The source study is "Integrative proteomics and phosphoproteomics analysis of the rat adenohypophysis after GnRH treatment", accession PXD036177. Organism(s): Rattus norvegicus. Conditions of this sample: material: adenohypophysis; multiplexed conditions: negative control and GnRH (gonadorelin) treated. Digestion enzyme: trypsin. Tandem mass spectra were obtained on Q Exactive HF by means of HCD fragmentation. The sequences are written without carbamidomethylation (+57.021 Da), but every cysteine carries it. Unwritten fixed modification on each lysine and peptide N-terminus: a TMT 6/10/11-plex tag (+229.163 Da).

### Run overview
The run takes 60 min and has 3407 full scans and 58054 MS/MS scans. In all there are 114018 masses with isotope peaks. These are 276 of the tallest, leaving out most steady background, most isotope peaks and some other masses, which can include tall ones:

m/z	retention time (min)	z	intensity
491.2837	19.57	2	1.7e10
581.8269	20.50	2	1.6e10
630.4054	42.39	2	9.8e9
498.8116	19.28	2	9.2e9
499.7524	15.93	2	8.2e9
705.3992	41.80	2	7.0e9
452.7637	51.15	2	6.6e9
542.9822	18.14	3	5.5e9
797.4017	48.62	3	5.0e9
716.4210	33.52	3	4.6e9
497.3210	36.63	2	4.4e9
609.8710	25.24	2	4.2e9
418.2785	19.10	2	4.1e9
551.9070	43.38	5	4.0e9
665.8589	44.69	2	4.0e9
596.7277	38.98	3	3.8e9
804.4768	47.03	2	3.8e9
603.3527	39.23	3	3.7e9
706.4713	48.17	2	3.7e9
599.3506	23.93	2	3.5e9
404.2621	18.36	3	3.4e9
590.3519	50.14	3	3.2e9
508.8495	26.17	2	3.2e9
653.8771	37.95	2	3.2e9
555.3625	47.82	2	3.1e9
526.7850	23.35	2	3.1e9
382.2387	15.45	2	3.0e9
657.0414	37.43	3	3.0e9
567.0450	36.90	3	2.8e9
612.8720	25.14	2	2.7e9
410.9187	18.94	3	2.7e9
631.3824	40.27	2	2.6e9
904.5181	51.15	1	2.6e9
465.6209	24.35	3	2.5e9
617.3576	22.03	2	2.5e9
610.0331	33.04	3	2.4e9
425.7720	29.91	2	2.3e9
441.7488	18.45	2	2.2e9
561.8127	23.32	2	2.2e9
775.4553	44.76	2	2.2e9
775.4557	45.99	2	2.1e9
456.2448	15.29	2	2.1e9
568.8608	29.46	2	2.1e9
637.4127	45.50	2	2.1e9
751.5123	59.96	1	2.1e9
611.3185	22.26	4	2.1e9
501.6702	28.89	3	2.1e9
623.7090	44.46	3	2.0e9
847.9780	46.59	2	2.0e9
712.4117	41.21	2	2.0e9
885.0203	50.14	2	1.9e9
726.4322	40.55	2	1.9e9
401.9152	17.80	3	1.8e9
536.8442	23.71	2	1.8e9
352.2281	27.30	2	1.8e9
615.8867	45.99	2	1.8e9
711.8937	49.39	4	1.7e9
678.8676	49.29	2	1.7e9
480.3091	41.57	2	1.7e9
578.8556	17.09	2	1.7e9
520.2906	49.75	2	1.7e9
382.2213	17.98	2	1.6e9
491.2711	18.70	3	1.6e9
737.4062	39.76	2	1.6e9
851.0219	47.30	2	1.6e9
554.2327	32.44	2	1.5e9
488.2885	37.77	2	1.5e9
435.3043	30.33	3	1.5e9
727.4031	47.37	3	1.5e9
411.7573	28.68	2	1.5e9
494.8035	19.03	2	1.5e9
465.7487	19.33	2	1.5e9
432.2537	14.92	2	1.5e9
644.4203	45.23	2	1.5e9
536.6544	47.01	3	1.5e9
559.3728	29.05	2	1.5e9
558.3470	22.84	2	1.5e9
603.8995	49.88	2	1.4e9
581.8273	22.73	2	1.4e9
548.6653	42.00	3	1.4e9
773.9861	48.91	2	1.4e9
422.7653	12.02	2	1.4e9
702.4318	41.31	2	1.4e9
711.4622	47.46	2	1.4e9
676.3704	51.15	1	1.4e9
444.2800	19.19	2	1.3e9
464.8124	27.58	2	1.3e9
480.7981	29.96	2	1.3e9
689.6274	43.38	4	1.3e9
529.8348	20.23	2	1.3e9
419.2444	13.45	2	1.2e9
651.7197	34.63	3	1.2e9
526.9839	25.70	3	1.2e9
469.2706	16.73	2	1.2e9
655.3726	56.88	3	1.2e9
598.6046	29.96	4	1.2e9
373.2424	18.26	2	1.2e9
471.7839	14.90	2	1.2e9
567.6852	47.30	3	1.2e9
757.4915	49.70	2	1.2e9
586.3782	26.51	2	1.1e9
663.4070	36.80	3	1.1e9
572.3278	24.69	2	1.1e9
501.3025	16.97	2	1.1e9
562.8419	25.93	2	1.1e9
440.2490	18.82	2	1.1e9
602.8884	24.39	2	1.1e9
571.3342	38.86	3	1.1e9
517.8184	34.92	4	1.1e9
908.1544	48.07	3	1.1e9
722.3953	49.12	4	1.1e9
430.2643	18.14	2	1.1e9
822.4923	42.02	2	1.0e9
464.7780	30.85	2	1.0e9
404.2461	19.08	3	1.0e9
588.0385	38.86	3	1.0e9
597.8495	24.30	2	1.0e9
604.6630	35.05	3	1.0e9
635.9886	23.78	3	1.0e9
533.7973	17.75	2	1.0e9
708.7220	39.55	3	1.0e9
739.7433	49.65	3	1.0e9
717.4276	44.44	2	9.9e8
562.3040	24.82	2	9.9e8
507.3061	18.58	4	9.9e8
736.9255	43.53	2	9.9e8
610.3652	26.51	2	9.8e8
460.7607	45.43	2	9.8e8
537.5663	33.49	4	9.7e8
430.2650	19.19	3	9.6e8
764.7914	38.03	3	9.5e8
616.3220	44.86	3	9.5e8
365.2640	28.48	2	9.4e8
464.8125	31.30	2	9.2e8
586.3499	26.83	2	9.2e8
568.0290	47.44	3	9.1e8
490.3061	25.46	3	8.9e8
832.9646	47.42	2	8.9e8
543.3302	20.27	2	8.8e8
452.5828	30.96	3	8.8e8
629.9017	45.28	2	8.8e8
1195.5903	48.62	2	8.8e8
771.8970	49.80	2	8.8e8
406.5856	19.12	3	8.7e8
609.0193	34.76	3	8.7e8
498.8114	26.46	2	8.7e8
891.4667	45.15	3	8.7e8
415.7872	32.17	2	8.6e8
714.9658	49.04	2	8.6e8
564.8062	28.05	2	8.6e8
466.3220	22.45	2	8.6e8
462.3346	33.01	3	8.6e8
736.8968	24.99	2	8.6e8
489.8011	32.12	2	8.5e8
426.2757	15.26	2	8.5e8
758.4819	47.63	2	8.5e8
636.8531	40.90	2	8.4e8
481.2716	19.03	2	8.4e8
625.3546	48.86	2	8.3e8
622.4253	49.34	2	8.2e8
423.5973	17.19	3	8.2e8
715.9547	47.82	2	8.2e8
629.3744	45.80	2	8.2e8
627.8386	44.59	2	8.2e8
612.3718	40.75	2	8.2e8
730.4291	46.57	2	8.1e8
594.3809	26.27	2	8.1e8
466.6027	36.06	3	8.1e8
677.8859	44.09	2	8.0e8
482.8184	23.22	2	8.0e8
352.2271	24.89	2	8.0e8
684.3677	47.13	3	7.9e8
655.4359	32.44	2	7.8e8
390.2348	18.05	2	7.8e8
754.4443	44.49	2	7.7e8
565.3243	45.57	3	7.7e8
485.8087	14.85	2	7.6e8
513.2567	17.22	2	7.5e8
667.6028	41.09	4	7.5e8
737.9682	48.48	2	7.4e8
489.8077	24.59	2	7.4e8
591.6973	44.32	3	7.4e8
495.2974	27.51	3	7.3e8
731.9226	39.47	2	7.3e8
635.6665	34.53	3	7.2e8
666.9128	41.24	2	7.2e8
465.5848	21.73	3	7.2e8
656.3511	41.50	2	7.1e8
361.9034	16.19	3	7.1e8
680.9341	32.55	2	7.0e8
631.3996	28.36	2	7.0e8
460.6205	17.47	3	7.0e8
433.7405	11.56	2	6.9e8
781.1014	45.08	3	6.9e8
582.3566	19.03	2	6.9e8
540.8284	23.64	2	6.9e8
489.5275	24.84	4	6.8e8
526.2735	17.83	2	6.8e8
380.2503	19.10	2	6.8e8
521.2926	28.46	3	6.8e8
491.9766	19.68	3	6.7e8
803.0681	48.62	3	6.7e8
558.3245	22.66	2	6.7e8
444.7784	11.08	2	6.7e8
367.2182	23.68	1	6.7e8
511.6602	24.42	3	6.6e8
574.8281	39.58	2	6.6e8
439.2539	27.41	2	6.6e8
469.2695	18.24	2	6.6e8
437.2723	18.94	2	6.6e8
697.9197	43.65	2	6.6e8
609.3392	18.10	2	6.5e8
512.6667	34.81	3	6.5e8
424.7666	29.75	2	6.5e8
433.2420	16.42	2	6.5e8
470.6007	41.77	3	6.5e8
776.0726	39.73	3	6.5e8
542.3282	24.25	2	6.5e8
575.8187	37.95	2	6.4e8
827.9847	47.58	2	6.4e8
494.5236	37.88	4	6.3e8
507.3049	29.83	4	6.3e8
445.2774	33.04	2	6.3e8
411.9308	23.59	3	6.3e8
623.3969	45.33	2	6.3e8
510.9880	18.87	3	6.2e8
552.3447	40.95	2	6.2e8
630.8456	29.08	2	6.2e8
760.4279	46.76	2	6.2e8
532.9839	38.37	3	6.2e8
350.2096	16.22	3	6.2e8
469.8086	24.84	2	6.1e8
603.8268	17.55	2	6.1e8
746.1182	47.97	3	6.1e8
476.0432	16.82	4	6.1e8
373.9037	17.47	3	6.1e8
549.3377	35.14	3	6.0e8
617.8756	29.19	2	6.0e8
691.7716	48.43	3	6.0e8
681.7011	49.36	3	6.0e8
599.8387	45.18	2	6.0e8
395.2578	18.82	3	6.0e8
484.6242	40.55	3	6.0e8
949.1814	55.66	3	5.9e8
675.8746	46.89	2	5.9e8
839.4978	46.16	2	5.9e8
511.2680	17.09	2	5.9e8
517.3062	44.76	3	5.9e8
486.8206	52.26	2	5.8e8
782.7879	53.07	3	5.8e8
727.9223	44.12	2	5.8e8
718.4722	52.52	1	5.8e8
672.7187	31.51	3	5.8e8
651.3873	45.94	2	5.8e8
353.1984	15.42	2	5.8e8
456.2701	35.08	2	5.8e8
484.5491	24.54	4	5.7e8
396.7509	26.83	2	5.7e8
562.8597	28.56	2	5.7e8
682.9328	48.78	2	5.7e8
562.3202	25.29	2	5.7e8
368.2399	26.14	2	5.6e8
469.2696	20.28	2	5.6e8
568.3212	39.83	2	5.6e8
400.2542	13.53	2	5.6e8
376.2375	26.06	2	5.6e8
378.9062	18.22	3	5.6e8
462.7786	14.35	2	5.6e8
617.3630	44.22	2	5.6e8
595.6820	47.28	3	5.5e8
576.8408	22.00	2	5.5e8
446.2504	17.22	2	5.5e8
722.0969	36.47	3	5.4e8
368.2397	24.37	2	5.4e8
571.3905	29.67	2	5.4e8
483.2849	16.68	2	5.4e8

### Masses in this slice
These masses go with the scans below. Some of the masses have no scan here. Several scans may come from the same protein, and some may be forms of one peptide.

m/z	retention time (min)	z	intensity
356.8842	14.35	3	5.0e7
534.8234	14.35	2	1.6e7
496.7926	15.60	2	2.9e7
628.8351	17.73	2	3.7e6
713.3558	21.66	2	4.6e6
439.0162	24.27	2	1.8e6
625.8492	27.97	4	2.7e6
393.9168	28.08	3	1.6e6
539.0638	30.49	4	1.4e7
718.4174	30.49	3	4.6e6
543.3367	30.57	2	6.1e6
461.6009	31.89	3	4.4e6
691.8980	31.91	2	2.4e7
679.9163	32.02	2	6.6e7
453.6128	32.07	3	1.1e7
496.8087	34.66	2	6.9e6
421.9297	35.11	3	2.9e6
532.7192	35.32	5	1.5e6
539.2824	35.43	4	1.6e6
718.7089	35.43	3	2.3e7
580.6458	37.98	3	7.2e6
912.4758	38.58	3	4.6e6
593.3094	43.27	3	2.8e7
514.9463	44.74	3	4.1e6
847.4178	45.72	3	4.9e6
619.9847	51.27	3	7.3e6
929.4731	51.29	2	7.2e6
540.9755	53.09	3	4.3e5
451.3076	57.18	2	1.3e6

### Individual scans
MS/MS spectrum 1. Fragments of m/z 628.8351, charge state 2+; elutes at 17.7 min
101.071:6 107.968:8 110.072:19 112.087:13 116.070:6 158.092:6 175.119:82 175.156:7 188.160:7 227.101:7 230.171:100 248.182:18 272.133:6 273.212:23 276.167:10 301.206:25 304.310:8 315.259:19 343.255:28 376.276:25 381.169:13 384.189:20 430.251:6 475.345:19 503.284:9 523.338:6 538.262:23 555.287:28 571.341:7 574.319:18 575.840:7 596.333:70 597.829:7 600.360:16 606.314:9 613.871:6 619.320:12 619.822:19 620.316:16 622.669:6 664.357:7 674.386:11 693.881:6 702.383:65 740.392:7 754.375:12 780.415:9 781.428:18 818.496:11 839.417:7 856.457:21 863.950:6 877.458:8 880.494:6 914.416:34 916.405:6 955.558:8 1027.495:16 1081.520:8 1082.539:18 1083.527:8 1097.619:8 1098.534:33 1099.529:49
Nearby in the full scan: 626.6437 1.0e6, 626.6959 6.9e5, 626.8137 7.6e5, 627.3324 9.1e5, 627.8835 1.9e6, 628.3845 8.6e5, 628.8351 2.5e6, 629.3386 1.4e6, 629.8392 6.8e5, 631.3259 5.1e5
Candidates, best first:
- ICAQPGPER (0.99)
From: Surfeit 6 (Surf6, Q5BJZ4)
Ions assigned: Imm-Q = 101.071, Imm-R-NH3 = 112.087, y1-NH3 = 158.092, y1 = 175.119, whole tag = 230.171, a1 = 315.259, b1 = 343.255, y3-NH3 = 384.189, b2 = 503.284, y5-NH3 = 538.262, y5 = 555.287, b3 = 574.319, precursor-H2O^2+ = 619.822, precursor-NH3^2+ = 620.316, a4 = 674.386, b4 = 702.383, y7 = 754.375, b5-H2O = 781.428, b6-NH3 = 839.417, b6 = 856.457, y8 = 914.416, b8 = 1082.539

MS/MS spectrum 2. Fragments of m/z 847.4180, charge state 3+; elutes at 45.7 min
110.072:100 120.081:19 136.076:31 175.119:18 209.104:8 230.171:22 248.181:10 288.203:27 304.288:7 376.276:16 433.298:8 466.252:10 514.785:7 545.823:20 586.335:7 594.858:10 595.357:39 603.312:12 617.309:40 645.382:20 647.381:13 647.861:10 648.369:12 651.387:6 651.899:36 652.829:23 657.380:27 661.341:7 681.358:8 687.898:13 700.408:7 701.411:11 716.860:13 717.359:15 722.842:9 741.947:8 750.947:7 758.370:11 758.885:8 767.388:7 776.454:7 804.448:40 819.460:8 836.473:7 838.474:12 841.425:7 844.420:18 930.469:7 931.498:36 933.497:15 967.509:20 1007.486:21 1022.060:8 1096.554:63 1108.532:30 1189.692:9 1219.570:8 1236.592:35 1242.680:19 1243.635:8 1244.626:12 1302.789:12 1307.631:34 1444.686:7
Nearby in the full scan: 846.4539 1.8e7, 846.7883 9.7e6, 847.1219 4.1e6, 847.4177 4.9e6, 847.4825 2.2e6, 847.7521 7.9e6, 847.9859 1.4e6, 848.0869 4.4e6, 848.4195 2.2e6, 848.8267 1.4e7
Candidates, best first:
- LENAFYEHAQTYYYTEIR (0.99)
From: Trafficking protein particle complex subunit 11 (Trappc11, D3ZHI8)
Ions assigned: Imm-H = 110.072, Imm-F = 120.081, Imm-Y = 136.076, y1 = 175.119, HA internal = 209.104, whole tag = 230.171, y2 = 288.203, b3 = 586.335, b8^2+ = 617.309, b9^2+ = 652.829, b4 = 657.380, y5 = 681.358, b10^2+ = 716.860, b10^2+ isotope = 717.359, y11^2+ = 722.842, b11-H2O^2+ = 758.370, b11^2+ = 767.388, a5 = 776.454, b5 = 804.448, y6 = 844.420, b6 = 967.509, y7 = 1007.486, b7 = 1096.554, y8 = 1108.532, y9-NH3 = 1219.570, y9 = 1236.592, y10 = 1307.631, y11 = 1444.686

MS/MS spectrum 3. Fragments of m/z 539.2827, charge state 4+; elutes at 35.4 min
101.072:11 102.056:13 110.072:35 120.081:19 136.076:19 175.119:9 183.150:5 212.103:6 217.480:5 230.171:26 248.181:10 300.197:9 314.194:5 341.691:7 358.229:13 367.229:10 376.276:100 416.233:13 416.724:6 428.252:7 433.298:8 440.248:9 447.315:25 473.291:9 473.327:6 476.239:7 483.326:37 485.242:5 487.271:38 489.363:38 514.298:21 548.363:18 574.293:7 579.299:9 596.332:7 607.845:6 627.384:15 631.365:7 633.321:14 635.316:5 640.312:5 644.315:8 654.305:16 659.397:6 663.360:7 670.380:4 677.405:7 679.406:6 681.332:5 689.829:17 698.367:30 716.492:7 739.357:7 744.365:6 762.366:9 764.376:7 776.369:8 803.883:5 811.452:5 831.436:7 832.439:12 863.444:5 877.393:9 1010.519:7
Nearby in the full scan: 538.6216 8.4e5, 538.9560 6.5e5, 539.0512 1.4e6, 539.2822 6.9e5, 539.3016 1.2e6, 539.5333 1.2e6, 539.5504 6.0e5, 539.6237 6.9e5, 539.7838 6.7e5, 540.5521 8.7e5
Candidates, best first:
- GEYQGVFHCAVETAK (0.99)
From: Mitochondrial dicarboxylate carrier (Slc25a10, O89035)
Ions assigned: Imm-Q = 101.072, Imm-E = 102.056, Imm-H = 110.072, Imm-F = 120.081, Imm-Y = 136.076, whole tag = 230.171, y1 = 376.276, b2 = 416.233, y2 = 447.315, y3 = 548.363, b8^2+ = 574.293, b3 = 579.299, b9^2+ = 654.305, y4-H2O = 659.397, y4 = 677.405, b10^2+ = 689.829, b11^2+ = 739.357, b5 = 764.376, b12^2+ = 803.883, b6 = 863.444, b7 = 1010.519

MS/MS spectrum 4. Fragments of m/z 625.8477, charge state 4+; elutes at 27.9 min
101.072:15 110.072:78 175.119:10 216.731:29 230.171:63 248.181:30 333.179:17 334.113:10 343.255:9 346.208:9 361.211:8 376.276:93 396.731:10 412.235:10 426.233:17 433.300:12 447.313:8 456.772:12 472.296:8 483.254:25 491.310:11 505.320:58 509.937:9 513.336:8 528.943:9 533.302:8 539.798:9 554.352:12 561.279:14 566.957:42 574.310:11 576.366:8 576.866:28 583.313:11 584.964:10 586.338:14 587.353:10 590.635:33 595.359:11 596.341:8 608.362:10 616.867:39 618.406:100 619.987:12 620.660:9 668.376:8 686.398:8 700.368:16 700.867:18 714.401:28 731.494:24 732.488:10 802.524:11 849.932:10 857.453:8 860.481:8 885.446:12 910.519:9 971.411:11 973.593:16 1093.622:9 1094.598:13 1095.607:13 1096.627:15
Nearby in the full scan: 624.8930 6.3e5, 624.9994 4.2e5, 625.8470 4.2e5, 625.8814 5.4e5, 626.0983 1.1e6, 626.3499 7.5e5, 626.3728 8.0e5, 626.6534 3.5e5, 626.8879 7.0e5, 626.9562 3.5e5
Candidates, best first:
- EINQHNISPHQGNAILEK (0.99)
From: Sodium/hydrogen exchanger 9 (Slc9a9, D4A7H1)
Ions assigned: Imm-Q = 101.072, Imm-H = 110.072, whole tag = 230.171, y1 = 376.276, b5^2+ = 426.233, b2 = 472.296, b6^2+ = 483.254, y2 = 505.320, b11^3+ = 509.937, b12^3+ = 528.943, b7^2+ = 539.798, b13^3+ = 566.957, b8-H2O^2+ = 574.310, b8^2+ = 583.313, b3 = 586.338, b14^3+ = 590.635, y14^3+ = 596.341, y3 = 618.406, y10^2+ = 668.376, b10^2+ = 700.368, b10^2+ isotope = 700.867, b4 = 714.401, y4 = 731.494, y5 = 802.524, b13^2+ = 849.932, b14^2+ = 885.446, y7 = 973.593

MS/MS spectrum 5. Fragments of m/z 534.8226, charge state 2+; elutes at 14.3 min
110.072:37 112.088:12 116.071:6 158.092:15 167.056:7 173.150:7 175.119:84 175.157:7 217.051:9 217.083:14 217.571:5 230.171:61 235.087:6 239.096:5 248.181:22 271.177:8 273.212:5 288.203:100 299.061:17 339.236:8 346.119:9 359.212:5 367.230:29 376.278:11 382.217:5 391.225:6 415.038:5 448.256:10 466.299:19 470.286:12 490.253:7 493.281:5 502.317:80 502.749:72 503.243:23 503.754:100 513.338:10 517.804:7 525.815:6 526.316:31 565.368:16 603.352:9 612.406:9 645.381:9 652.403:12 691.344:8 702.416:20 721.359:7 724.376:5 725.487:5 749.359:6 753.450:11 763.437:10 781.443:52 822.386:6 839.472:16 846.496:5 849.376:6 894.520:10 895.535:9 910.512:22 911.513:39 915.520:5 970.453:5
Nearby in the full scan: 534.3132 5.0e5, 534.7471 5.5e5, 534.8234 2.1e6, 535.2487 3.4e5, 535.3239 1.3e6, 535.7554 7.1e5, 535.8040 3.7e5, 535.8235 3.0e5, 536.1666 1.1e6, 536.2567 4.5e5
Candidates, best first:
- HVVSEIR (0.98)
From: Galactokinase (Galk1, A0A8I6ARU6)
Ions assigned: Imm-H = 110.072, Imm-R-NH3 = 112.088, y1-NH3 = 158.092, y1 = 175.119, SE internal = 217.083, whole tag = 230.171, y2-NH3 = 271.177, y2 = 288.203, a1 = 339.236, b1 = 367.230, b5-H2O^2+ = 382.217, b5^2+ = 391.225, b2 = 466.299, precursor-H2O^2+ = 525.815, b3 = 565.368, y5 = 603.352, b4 = 652.403, y6 = 702.416, a5 = 753.450, b5-H2O = 763.437, b5 = 781.443, b6 = 894.520

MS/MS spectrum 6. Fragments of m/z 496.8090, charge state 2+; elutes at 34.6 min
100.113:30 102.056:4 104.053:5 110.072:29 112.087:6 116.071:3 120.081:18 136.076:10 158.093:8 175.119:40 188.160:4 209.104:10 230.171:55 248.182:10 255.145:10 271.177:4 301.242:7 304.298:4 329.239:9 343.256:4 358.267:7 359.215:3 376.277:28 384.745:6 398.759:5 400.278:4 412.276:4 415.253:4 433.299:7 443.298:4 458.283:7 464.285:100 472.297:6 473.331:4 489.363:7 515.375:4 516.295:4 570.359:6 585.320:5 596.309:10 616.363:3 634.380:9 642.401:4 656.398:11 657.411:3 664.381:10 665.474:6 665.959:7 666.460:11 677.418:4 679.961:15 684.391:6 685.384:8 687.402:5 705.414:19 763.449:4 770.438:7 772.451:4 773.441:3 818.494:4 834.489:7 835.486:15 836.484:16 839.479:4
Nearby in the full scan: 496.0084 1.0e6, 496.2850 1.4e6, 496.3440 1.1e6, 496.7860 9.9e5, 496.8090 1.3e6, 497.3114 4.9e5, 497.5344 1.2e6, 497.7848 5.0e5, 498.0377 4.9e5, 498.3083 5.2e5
Candidates, best first:
- VAFSALR (0.45)
- VAFSAIR (0.45)
From: Complement C1q subcomponent subunit B (C1qb, P31721) (or a close relative)
Ions assigned (best match): Imm-R-NH3 = 112.087, Imm-F = 120.081, y1-NH3 = 158.093, y1 = 175.119, whole tag = 230.171, y2-NH3 = 271.177, a1 = 301.242, b1 = 329.239, b2 = 400.278, b4-H2O = 616.363, b4 = 634.380, y6 = 664.381, a5 = 677.418, b5-H2O = 687.402, b5 = 705.414, b6 = 818.494

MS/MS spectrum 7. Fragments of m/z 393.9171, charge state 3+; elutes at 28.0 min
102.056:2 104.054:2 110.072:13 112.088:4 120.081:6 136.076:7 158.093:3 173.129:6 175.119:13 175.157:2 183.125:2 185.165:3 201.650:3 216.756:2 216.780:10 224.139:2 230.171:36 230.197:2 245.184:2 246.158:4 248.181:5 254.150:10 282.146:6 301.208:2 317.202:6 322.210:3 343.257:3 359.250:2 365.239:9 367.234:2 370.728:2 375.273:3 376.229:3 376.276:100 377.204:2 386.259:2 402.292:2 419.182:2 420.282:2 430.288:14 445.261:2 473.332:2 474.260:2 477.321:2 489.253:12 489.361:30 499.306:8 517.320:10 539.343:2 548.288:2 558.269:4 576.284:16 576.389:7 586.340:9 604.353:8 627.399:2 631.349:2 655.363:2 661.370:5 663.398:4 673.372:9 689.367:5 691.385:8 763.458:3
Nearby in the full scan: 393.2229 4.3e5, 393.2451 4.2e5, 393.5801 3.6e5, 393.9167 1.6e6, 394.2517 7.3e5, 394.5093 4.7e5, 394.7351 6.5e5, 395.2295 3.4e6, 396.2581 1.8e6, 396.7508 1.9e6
Candidates, best first:
- SLSSSLK (0.85)
- SISSSLK (0.10)
From: Inhibitor of Bruton tyrosine kinase (Ibtk, A0A8I5ZUJ7)
Ions assigned (best match): whole tag = 230.171, y2^2+ = 245.184, b1 = 317.202, y1-NH3 = 359.250, y1 = 376.276, a2 = 402.292, b2 = 430.288, y2 = 489.361, b3-H2O = 499.306, b3 = 517.320, y3 = 576.389, b4-H2O = 586.340, b4 = 604.353, b5-H2O = 673.372, b5 = 691.385

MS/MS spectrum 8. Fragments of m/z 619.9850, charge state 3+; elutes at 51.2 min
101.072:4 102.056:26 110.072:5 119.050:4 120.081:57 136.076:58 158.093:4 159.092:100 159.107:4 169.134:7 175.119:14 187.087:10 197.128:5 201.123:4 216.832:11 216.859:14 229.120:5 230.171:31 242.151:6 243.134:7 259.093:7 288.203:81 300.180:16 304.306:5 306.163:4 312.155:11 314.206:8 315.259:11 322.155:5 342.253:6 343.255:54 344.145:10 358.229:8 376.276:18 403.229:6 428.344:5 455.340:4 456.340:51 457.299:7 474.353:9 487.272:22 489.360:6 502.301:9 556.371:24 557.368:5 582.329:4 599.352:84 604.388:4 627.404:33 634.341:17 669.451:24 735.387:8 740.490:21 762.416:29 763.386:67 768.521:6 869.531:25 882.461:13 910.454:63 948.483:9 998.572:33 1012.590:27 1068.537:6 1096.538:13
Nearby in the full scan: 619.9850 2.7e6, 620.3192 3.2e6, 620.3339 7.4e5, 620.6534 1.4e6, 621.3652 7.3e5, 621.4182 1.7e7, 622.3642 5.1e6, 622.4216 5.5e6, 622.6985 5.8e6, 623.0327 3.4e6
Candidates, best first:
- QEFEFWYPVDLR (0.99)
From: Leucine--tRNA ligase, cytoplasmic (Lars1, Q5PPJ6)
Ions assigned: Imm-Q = 101.072, Imm-E = 102.056, Imm-F = 120.081, Imm-Y = 136.076, y1-NH3 = 158.093, Imm-W = 159.092, PV-CO internal = 169.134, y1 = 175.119, PV internal = 197.128, DL-CO internal = 201.123, DL internal = 229.120, whole tag = 230.171, y2 = 288.203, y5^2+ = 300.180, PVD internal = 312.155, b1 = 358.229, y3 = 403.229, b2 = 487.272, y4 = 502.301, y5-NH3 = 582.329, y5 = 599.352, b3 = 634.341, a4 = 735.387, y6 = 762.416, b4 = 763.386, a5 = 882.461, b5 = 910.454, a6 = 1068.537, b6 = 1096.538

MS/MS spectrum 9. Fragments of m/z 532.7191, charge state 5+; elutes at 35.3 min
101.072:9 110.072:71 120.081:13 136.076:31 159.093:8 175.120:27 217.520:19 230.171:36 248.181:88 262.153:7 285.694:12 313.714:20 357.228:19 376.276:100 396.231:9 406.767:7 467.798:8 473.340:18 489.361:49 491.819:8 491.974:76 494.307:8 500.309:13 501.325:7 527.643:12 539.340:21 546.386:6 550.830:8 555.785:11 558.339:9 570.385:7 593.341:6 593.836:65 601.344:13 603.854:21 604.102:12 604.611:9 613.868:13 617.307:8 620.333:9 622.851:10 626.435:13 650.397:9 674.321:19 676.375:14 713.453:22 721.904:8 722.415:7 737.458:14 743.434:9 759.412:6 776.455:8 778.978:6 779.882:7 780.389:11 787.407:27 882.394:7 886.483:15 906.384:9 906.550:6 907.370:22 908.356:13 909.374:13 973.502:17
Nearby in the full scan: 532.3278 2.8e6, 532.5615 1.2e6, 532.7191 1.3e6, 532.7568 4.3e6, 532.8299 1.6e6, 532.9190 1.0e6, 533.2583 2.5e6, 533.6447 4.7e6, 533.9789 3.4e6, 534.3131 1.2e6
Candidates, best first: unidentified

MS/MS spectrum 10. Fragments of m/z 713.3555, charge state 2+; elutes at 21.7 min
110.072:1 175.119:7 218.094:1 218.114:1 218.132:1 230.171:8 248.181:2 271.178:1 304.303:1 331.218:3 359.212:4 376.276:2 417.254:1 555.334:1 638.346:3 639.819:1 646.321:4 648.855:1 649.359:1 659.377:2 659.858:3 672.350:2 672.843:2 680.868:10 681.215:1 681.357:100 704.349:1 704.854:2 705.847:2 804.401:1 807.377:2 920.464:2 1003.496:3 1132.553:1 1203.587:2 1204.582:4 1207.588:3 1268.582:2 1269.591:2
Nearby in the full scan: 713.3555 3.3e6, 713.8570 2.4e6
Candidates, best first:
- EM[Oxidation]LANCSSLR (0.90)
From: Leucine--tRNA ligase, cytoplasmic (Lars1, Q5PPJ6)
Ions assigned: y1 = 175.119, whole tag = 230.171, y2-NH3 = 271.178, a1 = 331.218, b1 = 359.212, b3-CH4SO = 555.334, b4-H2O = 672.350, precursor-CH4SO^2+ = 681.357, precursor-H2O^2+ = 704.349, precursor-NH3^2+ = 704.854, b5 = 804.401, y7 = 807.377, y8 = 920.464, y9-CH4SO = 1003.496

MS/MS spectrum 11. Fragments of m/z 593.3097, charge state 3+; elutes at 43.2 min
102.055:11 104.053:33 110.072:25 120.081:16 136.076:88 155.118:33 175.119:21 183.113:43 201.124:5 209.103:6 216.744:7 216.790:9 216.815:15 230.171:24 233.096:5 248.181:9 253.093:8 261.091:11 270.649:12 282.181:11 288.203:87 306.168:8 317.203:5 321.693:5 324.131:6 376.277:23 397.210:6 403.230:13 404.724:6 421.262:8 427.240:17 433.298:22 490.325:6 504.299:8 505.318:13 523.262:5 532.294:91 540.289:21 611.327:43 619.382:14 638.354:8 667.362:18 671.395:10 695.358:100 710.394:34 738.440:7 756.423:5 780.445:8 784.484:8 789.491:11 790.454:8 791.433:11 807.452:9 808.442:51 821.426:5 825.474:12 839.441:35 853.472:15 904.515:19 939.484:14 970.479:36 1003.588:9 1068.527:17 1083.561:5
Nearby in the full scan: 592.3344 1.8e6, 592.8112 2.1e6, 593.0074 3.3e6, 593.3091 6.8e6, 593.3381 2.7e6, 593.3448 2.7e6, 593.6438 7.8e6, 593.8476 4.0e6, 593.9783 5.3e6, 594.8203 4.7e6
Candidates, best first:
- SSQYLMEVAHDLR (0.99)
From: Leucine--tRNA ligase, cytoplasmic (Lars1, Q5PPJ6)
Ions assigned: Imm-E = 102.055, Imm-M = 104.053, Imm-H = 110.072, Imm-Y = 136.076, y1 = 175.119, AH internal = 209.103, whole tag = 230.171, ME-CO internal = 233.096, HD internal = 253.093, ME internal = 261.091, y4^2+ = 270.649, y2 = 288.203, y5^2+ = 306.168, b1 = 317.203, AHD internal = 324.131, y3 = 403.230, a3 = 504.299, y4-NH3 = 523.262, b3 = 532.294, y4 = 540.289, y5 = 611.327, a4 = 667.362, b4 = 695.358, y6 = 710.394, a5 = 780.445, b5 = 808.442, y7-H2O = 821.426, y7 = 839.441, b6 = 939.484, y8 = 970.479, b7 = 1068.527, y9 = 1083.561

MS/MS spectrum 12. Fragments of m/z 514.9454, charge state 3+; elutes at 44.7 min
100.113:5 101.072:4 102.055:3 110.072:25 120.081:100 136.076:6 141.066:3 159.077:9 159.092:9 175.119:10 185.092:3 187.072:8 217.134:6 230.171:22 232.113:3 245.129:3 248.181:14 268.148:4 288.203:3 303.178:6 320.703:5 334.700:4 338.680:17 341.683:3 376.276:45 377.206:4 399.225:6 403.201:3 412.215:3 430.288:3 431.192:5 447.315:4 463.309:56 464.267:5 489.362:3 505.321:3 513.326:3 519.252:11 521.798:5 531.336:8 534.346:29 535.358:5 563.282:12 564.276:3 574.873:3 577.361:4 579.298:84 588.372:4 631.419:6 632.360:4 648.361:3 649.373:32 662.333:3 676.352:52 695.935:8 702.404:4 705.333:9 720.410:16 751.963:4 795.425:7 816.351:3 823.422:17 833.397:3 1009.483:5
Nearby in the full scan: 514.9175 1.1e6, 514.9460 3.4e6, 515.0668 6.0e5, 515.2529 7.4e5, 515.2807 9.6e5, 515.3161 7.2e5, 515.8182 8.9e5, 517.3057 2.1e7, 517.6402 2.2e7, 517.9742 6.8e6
Candidates, best first:
- SFDPFADASK (0.99)
From: RCG33041, isoform CRA_a (Eif1, A6HJ23)
Ions assigned: Imm-F = 120.081, AS-H2O internal = 141.066, AS internal = 159.077, AD internal = 187.072, PF-CO internal = 217.134, whole tag = 230.171, PF internal = 245.129, y1 = 376.276, DPFA internal = 431.192, y2 = 463.309, b2 = 464.267, y3 = 534.346, b3 = 579.298, a4 = 648.361, y4 = 649.373, b4 = 676.352, y5-H2O = 702.404, y5 = 720.410, a5 = 795.425, b5 = 823.422, b7 = 1009.483

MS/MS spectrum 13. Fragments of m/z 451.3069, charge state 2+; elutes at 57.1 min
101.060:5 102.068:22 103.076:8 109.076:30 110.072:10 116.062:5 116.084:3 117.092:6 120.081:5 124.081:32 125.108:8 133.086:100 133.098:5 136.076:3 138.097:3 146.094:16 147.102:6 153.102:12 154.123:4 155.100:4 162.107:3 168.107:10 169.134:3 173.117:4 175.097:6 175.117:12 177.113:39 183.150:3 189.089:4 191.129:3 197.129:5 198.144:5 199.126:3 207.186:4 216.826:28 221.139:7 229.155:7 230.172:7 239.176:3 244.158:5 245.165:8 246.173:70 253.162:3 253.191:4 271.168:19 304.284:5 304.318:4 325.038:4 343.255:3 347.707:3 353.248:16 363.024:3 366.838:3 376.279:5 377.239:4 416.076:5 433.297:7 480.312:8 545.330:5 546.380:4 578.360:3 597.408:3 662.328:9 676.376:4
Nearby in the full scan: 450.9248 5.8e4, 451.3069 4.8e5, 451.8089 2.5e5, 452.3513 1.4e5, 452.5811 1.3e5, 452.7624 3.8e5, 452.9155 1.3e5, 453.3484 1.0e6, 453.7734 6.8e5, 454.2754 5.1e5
Candidates, best first: no peptide assigned

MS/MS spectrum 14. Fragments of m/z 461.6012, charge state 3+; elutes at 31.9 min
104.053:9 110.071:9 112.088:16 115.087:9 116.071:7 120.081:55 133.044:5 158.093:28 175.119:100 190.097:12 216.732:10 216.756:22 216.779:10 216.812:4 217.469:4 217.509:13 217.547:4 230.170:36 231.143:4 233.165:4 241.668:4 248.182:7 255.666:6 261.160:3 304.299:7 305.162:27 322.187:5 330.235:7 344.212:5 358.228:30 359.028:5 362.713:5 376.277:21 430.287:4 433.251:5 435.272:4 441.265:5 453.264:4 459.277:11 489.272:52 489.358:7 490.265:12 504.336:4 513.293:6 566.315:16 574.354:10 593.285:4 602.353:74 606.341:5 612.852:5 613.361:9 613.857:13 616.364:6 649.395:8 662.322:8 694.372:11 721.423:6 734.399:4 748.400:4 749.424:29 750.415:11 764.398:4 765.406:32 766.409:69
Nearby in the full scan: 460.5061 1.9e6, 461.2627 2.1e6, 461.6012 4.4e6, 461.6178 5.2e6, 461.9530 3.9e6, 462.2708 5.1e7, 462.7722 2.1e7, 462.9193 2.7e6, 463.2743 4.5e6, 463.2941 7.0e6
Candidates, best first:
- QTFQCLK (0.98)
From: Leucine--tRNA ligase, cytoplasmic (Lars1, Q5PPJ6)
Ions assigned: Imm-F = 120.081, Imm-C(cam) = 133.044, whole tag = 230.170, a1 = 330.235, b1 = 358.228, y1 = 376.277, b2-H2O = 441.265, b2 = 459.277, y2 = 489.358, y6^2+ = 513.293, b3 = 606.341, y3 = 649.395, b4 = 734.399

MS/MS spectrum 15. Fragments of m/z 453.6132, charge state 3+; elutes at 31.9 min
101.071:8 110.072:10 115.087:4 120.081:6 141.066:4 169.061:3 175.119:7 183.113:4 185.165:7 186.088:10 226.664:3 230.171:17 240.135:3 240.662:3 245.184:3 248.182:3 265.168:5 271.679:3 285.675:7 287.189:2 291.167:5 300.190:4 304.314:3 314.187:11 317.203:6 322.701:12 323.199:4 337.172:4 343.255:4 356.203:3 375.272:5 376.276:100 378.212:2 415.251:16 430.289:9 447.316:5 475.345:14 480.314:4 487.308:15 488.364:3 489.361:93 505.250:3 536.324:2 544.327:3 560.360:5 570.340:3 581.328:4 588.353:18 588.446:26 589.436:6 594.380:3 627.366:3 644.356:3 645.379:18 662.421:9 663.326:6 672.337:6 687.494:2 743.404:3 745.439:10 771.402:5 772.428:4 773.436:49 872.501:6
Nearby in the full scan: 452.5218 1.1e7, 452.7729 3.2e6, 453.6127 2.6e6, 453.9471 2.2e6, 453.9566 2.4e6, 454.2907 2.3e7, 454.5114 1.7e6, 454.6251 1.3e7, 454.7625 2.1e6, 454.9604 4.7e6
Candidates, best first:
- GQPCVLVK (0.98)
From: Sodium/potassium-transporting ATPase subunit beta-3 (Atp1b3, Q63377)
Ions assigned: Imm-Q = 101.071, whole tag = 230.171, b1 = 287.189, y1 = 376.276, b2 = 415.251, y2 = 475.345, b4 = 672.337, y4 = 687.494, a5 = 743.404, b5 = 771.402

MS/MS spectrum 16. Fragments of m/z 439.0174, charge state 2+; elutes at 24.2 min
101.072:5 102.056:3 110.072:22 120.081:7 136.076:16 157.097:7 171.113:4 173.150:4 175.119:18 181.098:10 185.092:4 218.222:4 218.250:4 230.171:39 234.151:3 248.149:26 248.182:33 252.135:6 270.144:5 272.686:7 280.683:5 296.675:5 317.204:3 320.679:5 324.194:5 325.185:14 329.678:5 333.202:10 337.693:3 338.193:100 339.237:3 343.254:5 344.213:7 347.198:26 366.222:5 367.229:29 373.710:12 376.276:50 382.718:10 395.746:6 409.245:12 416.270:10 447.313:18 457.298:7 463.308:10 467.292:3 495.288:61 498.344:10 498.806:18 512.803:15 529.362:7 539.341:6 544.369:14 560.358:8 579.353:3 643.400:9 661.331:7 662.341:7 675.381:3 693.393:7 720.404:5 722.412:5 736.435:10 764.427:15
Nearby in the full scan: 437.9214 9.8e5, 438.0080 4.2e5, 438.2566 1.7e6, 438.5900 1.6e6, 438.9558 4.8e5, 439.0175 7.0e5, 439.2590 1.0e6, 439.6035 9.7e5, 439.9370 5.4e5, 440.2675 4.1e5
Candidates, best first: no peptide assigned

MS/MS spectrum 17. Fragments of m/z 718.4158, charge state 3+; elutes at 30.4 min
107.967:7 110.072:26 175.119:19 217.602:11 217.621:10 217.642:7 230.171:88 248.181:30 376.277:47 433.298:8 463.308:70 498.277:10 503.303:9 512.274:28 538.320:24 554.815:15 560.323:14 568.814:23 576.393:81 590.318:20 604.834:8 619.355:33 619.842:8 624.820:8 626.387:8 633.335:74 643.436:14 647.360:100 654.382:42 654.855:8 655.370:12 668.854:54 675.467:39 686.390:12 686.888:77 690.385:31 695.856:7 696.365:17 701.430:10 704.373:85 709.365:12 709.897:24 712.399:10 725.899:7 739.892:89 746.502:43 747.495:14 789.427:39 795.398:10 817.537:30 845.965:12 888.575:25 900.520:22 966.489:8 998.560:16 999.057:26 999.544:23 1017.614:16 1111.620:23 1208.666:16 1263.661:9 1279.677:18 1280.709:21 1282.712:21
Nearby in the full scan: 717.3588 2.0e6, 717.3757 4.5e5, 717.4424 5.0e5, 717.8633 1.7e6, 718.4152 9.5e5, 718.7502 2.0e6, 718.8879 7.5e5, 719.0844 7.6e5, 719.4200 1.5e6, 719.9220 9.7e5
Candidates, best first:
- SRPVGHCLEAAAVLSK (0.99)
From: Pyruvate dehydrogenase E1 component subunit beta, mitochondrial (Pdhb, P49432)
Ions assigned: Imm-H = 110.072, whole tag = 230.171, y1 = 376.277, y2 = 463.308, b7^2+ = 512.274, b8^2+ = 568.814, y3 = 576.393, b9-NH3^2+ = 624.820, b9^2+ = 633.335, b10^2+ = 668.854, y4 = 675.467, b11-NH3^2+ = 695.856, b11^2+ = 704.373, b12^2+ = 739.892, y5 = 746.502, b13^2+ = 789.427, y6 = 817.537, b14^2+ = 845.965, y7 = 888.575, y8 = 1017.614

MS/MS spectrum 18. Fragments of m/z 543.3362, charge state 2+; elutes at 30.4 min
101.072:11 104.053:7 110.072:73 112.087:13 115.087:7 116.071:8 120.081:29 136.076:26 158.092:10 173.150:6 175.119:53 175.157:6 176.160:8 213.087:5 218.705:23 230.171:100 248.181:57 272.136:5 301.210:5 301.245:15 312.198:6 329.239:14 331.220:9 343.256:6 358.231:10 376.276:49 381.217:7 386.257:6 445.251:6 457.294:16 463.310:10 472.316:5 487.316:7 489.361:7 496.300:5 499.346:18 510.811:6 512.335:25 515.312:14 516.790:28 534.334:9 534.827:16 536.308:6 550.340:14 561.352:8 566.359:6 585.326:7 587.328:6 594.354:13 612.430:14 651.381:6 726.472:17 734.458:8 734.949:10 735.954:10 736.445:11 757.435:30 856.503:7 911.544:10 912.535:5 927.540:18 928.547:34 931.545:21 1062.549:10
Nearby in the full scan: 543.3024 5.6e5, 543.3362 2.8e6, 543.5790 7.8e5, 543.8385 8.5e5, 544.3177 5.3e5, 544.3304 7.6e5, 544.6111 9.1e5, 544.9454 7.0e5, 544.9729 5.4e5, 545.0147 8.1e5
Candidates, best first:
- VGLLNANR (0.99)
From: Glucosaminyl-phosphatidylinositol-acyltransferase PIGW (Pigw, Q7TSN4)
Ions assigned: Imm-R-NH3 = 112.087, y1-NH3 = 158.092, y1 = 175.119, whole tag = 230.171, y2-NH3 = 272.136, a1 = 301.245, b1 = 329.239, b2 = 386.257, b3 = 499.346, precursor-H2O^2+ = 534.334, precursor-NH3^2+ = 534.827, y5 = 587.328, b4 = 612.430, b5 = 726.472, y7 = 757.435, b7 = 911.544

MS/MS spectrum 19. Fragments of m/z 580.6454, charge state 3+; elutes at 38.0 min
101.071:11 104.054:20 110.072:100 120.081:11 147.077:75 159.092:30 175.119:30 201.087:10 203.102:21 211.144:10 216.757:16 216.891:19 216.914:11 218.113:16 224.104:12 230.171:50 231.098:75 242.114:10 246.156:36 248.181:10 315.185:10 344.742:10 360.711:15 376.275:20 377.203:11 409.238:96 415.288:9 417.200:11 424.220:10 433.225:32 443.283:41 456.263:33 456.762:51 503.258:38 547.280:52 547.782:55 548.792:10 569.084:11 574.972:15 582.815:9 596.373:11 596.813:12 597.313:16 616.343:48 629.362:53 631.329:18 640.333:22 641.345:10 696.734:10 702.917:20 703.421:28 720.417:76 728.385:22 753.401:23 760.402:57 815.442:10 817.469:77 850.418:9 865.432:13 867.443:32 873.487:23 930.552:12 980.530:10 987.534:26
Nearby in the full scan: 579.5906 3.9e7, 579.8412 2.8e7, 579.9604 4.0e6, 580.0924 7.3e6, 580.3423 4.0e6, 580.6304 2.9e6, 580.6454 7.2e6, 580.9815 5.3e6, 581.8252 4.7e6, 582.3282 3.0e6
Candidates, best first:
- NVWMINHLQEAR (0.99)
From: Palmitoyltransferase ZDHHC17 (Zdhhc17, E9PTT0)
Ions assigned: Imm-Q = 101.071, Imm-M = 104.054, Imm-H = 110.072, Imm-W = 159.092, y1 = 175.119, EA internal = 201.087, whole tag = 230.171, y2 = 246.156, y6^2+ = 377.203, a2 = 415.288, b2 = 443.283, y4 = 503.258, y9-H2O^2+ = 547.280, y9-H2O^2+ isotope = 547.782, precursor-NH3^3+ = 574.972, y5 = 616.343, b3 = 629.362, y6 = 753.401, b4 = 760.402, y7-NH3 = 850.418, y7 = 867.443, b5 = 873.487, y8 = 980.530, b6 = 987.534

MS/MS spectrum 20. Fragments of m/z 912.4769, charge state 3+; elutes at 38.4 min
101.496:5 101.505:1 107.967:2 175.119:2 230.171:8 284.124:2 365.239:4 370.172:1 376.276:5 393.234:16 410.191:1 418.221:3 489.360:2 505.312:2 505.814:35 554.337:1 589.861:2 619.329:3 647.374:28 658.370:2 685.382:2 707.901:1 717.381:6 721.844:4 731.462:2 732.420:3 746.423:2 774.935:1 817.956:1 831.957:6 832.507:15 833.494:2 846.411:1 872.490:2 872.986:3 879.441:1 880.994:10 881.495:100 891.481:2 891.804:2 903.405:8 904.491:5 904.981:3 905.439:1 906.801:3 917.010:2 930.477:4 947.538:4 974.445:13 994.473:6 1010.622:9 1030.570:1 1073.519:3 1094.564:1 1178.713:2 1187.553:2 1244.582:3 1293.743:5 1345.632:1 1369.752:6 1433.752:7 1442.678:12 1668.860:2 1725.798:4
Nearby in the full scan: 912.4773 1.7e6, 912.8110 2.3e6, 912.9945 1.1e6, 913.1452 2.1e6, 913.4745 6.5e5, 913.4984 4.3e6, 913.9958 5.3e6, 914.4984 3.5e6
Candidates, best first:
- SRPVILDPADPTGNVAGGNQEGWR (0.99)
From: 2'-5'-oligoadenylate synthase 1A (Oas1a, Q05961)
Ions assigned: y1 = 175.119, whole tag = 230.171, DPA internal = 284.124, PTGN internal = 370.172, y3 = 418.221, b7^2+ = 505.814, b8^2+ = 554.337, b9^2+ = 589.861, b10^2+ = 647.374, y14^2+ = 721.844, b12^2+ = 746.423, b13^2+ = 774.935, b14^2+ = 831.957, b15-H2O^2+ = 872.490, b15-NH3^2+ = 872.986, b15^2+ = 881.495, y8 = 903.405, precursor-NH3^3+ = 906.801, b16^2+ = 917.010, y9 = 974.445, b7 = 1010.622, y10 = 1073.519, b9 = 1178.713, y11 = 1187.553, y12 = 1244.582, b10 = 1293.743, y13 = 1345.632, y14 = 1442.678, y17 = 1725.798

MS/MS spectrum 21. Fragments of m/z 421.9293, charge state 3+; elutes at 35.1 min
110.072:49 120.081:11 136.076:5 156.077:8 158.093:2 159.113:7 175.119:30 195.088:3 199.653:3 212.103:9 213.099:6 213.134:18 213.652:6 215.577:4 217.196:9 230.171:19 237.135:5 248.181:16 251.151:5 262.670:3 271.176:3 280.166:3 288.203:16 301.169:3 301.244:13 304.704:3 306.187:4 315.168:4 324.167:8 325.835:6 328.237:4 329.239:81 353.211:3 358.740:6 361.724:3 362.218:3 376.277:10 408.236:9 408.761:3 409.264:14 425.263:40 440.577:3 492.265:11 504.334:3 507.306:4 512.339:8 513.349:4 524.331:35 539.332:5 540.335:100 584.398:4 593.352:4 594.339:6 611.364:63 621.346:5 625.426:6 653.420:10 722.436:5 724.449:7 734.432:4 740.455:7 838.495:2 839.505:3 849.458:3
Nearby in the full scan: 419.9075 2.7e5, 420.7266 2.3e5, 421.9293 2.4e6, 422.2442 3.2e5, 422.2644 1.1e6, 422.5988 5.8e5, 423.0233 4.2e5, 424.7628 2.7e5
Candidates, best first:
- VPNISVHLR (0.99)
From: Trafficking protein particle complex subunit 11 (Trappc11, D3ZHI8)
Ions assigned: Imm-H = 110.072, y1-NH3 = 158.093, y1 = 175.119, PN internal = 212.103, y3^2+ = 213.134, whole tag = 230.171, VH internal = 237.135, HL internal = 251.151, y4^2+ = 262.670, y2-NH3 = 271.176, y7^3+ = 280.166, y2 = 288.203, a1 = 301.244, y5^2+ = 306.187, NIS internal = 315.168, SVH internal = 324.167, b1 = 329.239, y3-NH3 = 408.236, y3 = 425.263, y4-NH3 = 507.306, a3 = 512.339, y4 = 524.331, b3 = 540.335, y5-H2O = 593.352, y5-NH3 = 594.339, y5 = 611.364, a4 = 625.426, b4 = 653.420, b5-H2O = 722.436, y6 = 724.449, b5 = 740.455, y7 = 838.495, y7 isotope = 839.505

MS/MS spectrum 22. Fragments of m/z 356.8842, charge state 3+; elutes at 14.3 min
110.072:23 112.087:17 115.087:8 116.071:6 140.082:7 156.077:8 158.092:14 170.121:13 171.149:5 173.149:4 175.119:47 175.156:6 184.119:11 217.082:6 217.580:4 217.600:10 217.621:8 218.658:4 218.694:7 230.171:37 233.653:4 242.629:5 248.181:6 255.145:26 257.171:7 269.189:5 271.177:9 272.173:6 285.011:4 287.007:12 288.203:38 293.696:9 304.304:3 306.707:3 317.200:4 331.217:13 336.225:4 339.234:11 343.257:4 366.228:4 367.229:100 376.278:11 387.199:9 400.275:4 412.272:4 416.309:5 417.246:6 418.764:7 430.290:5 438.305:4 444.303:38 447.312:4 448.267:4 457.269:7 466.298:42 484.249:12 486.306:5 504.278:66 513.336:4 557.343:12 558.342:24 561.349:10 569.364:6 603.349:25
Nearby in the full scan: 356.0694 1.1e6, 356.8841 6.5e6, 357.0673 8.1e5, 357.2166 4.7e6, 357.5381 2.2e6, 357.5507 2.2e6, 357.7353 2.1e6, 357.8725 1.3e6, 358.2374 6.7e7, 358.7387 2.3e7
The same neutral mass as scan 5, in a different charge state and at about the same time. The peaks in common include scan 5's b1, b2, y1, y2 and y5.
Candidates, best first:
- HVVSEIR (0.99)
From: Galactokinase (Galk1, A0A8I6ARU6)
Ions assigned: Imm-H = 110.072, Imm-R-NH3 = 112.087, y1-NH3 = 158.092, y1 = 175.119, b1^2+ = 184.119, SE internal = 217.082, whole tag = 230.171, b2^2+ = 233.653, y2-NH3 = 271.177, y2 = 288.203, a1 = 339.234, b1 = 367.229, y3 = 417.246, a2 = 438.305, b2 = 466.298, y4 = 504.278, y5 = 603.349

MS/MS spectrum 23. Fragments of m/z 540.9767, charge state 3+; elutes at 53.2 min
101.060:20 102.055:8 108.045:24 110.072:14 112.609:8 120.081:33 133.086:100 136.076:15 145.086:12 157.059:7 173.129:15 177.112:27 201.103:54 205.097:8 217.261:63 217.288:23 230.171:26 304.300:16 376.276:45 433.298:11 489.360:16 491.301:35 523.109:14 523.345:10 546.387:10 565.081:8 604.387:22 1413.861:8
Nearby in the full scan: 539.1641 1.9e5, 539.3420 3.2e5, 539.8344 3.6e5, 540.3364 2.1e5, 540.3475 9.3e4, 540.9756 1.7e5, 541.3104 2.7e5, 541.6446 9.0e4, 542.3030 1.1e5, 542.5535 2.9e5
Candidates, best first: no confident match

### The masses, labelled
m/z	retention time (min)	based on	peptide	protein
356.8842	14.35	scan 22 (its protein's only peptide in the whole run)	HVVSEIR	Galk1 (rests on one peptide)
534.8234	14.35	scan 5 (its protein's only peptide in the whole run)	HVVSEIR	Galk1 (rests on one peptide)
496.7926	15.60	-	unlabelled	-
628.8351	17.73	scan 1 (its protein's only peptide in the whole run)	ICAQPGPER	Surf6 (rests on one peptide)
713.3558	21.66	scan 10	EM[Oxidation]LANCSSLR	Lars1
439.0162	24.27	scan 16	unlabelled	-
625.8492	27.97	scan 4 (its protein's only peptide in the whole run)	EINQHNISPHQGNAILEK	Slc9a9 (rests on one peptide)
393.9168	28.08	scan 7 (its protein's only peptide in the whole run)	SLSSSLK	Ibtk (rests on one peptide)
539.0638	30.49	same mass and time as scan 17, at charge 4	SRPVGHCLEAAAVLSK	Pdhb
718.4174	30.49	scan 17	SRPVGHCLEAAAVLSK	Pdhb
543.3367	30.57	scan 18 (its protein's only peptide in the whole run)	VGLLNANR	Pigw (rests on one peptide)
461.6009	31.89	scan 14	QTFQCLK	Lars1
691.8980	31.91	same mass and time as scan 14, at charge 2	QTFQCLK	Lars1
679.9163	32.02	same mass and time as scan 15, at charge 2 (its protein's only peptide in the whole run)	GQPCVLVK	Atp1b3 (rests on one peptide)
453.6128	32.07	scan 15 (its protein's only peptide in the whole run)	GQPCVLVK	Atp1b3 (rests on one peptide)
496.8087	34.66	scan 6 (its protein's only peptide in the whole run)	VAFSALR (I or L uncertain)	C1qb (or a close relative) (rests on one peptide)
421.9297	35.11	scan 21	VPNISVHLR	Trappc11
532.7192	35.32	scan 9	unlabelled	-
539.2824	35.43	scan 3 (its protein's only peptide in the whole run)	GEYQGVFHCAVETAK	Slc25a10 (rests on one peptide)
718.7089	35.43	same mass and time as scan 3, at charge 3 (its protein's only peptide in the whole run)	GEYQGVFHCAVETAK	Slc25a10 (rests on one peptide)
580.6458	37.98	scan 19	NVWMINHLQEAR	Zdhhc17
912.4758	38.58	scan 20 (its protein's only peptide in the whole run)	SRPVILDPADPTGNVAGGNQEGWR	Oas1a (rests on one peptide)
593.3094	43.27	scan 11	SSQYLMEVAHDLR	Lars1
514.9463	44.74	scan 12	SFDPFADASK	Eif1
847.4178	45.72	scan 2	LENAFYEHAQTYYYTEIR	Trappc11
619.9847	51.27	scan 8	QEFEFWYPVDLR	Lars1
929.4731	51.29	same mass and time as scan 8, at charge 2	QEFEFWYPVDLR	Lars1
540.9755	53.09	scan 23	unlabelled	-
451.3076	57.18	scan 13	unlabelled	-

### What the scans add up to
- Scans 2 and 21: 2 peptides of Trafficking protein particle complex subunit 11 (Trappc11, D3ZHI8). These scans cover residues 188-205 and 751-759 of its 1193 residues.
- Scans 8, 10, 11 and 14: 4 peptides of Leucine--tRNA ligase, cytoplasmic (Lars1, Q5PPJ6). These scans cover residues 544-550, 662-673, 778-787 and 900-912 of its 1178 residues.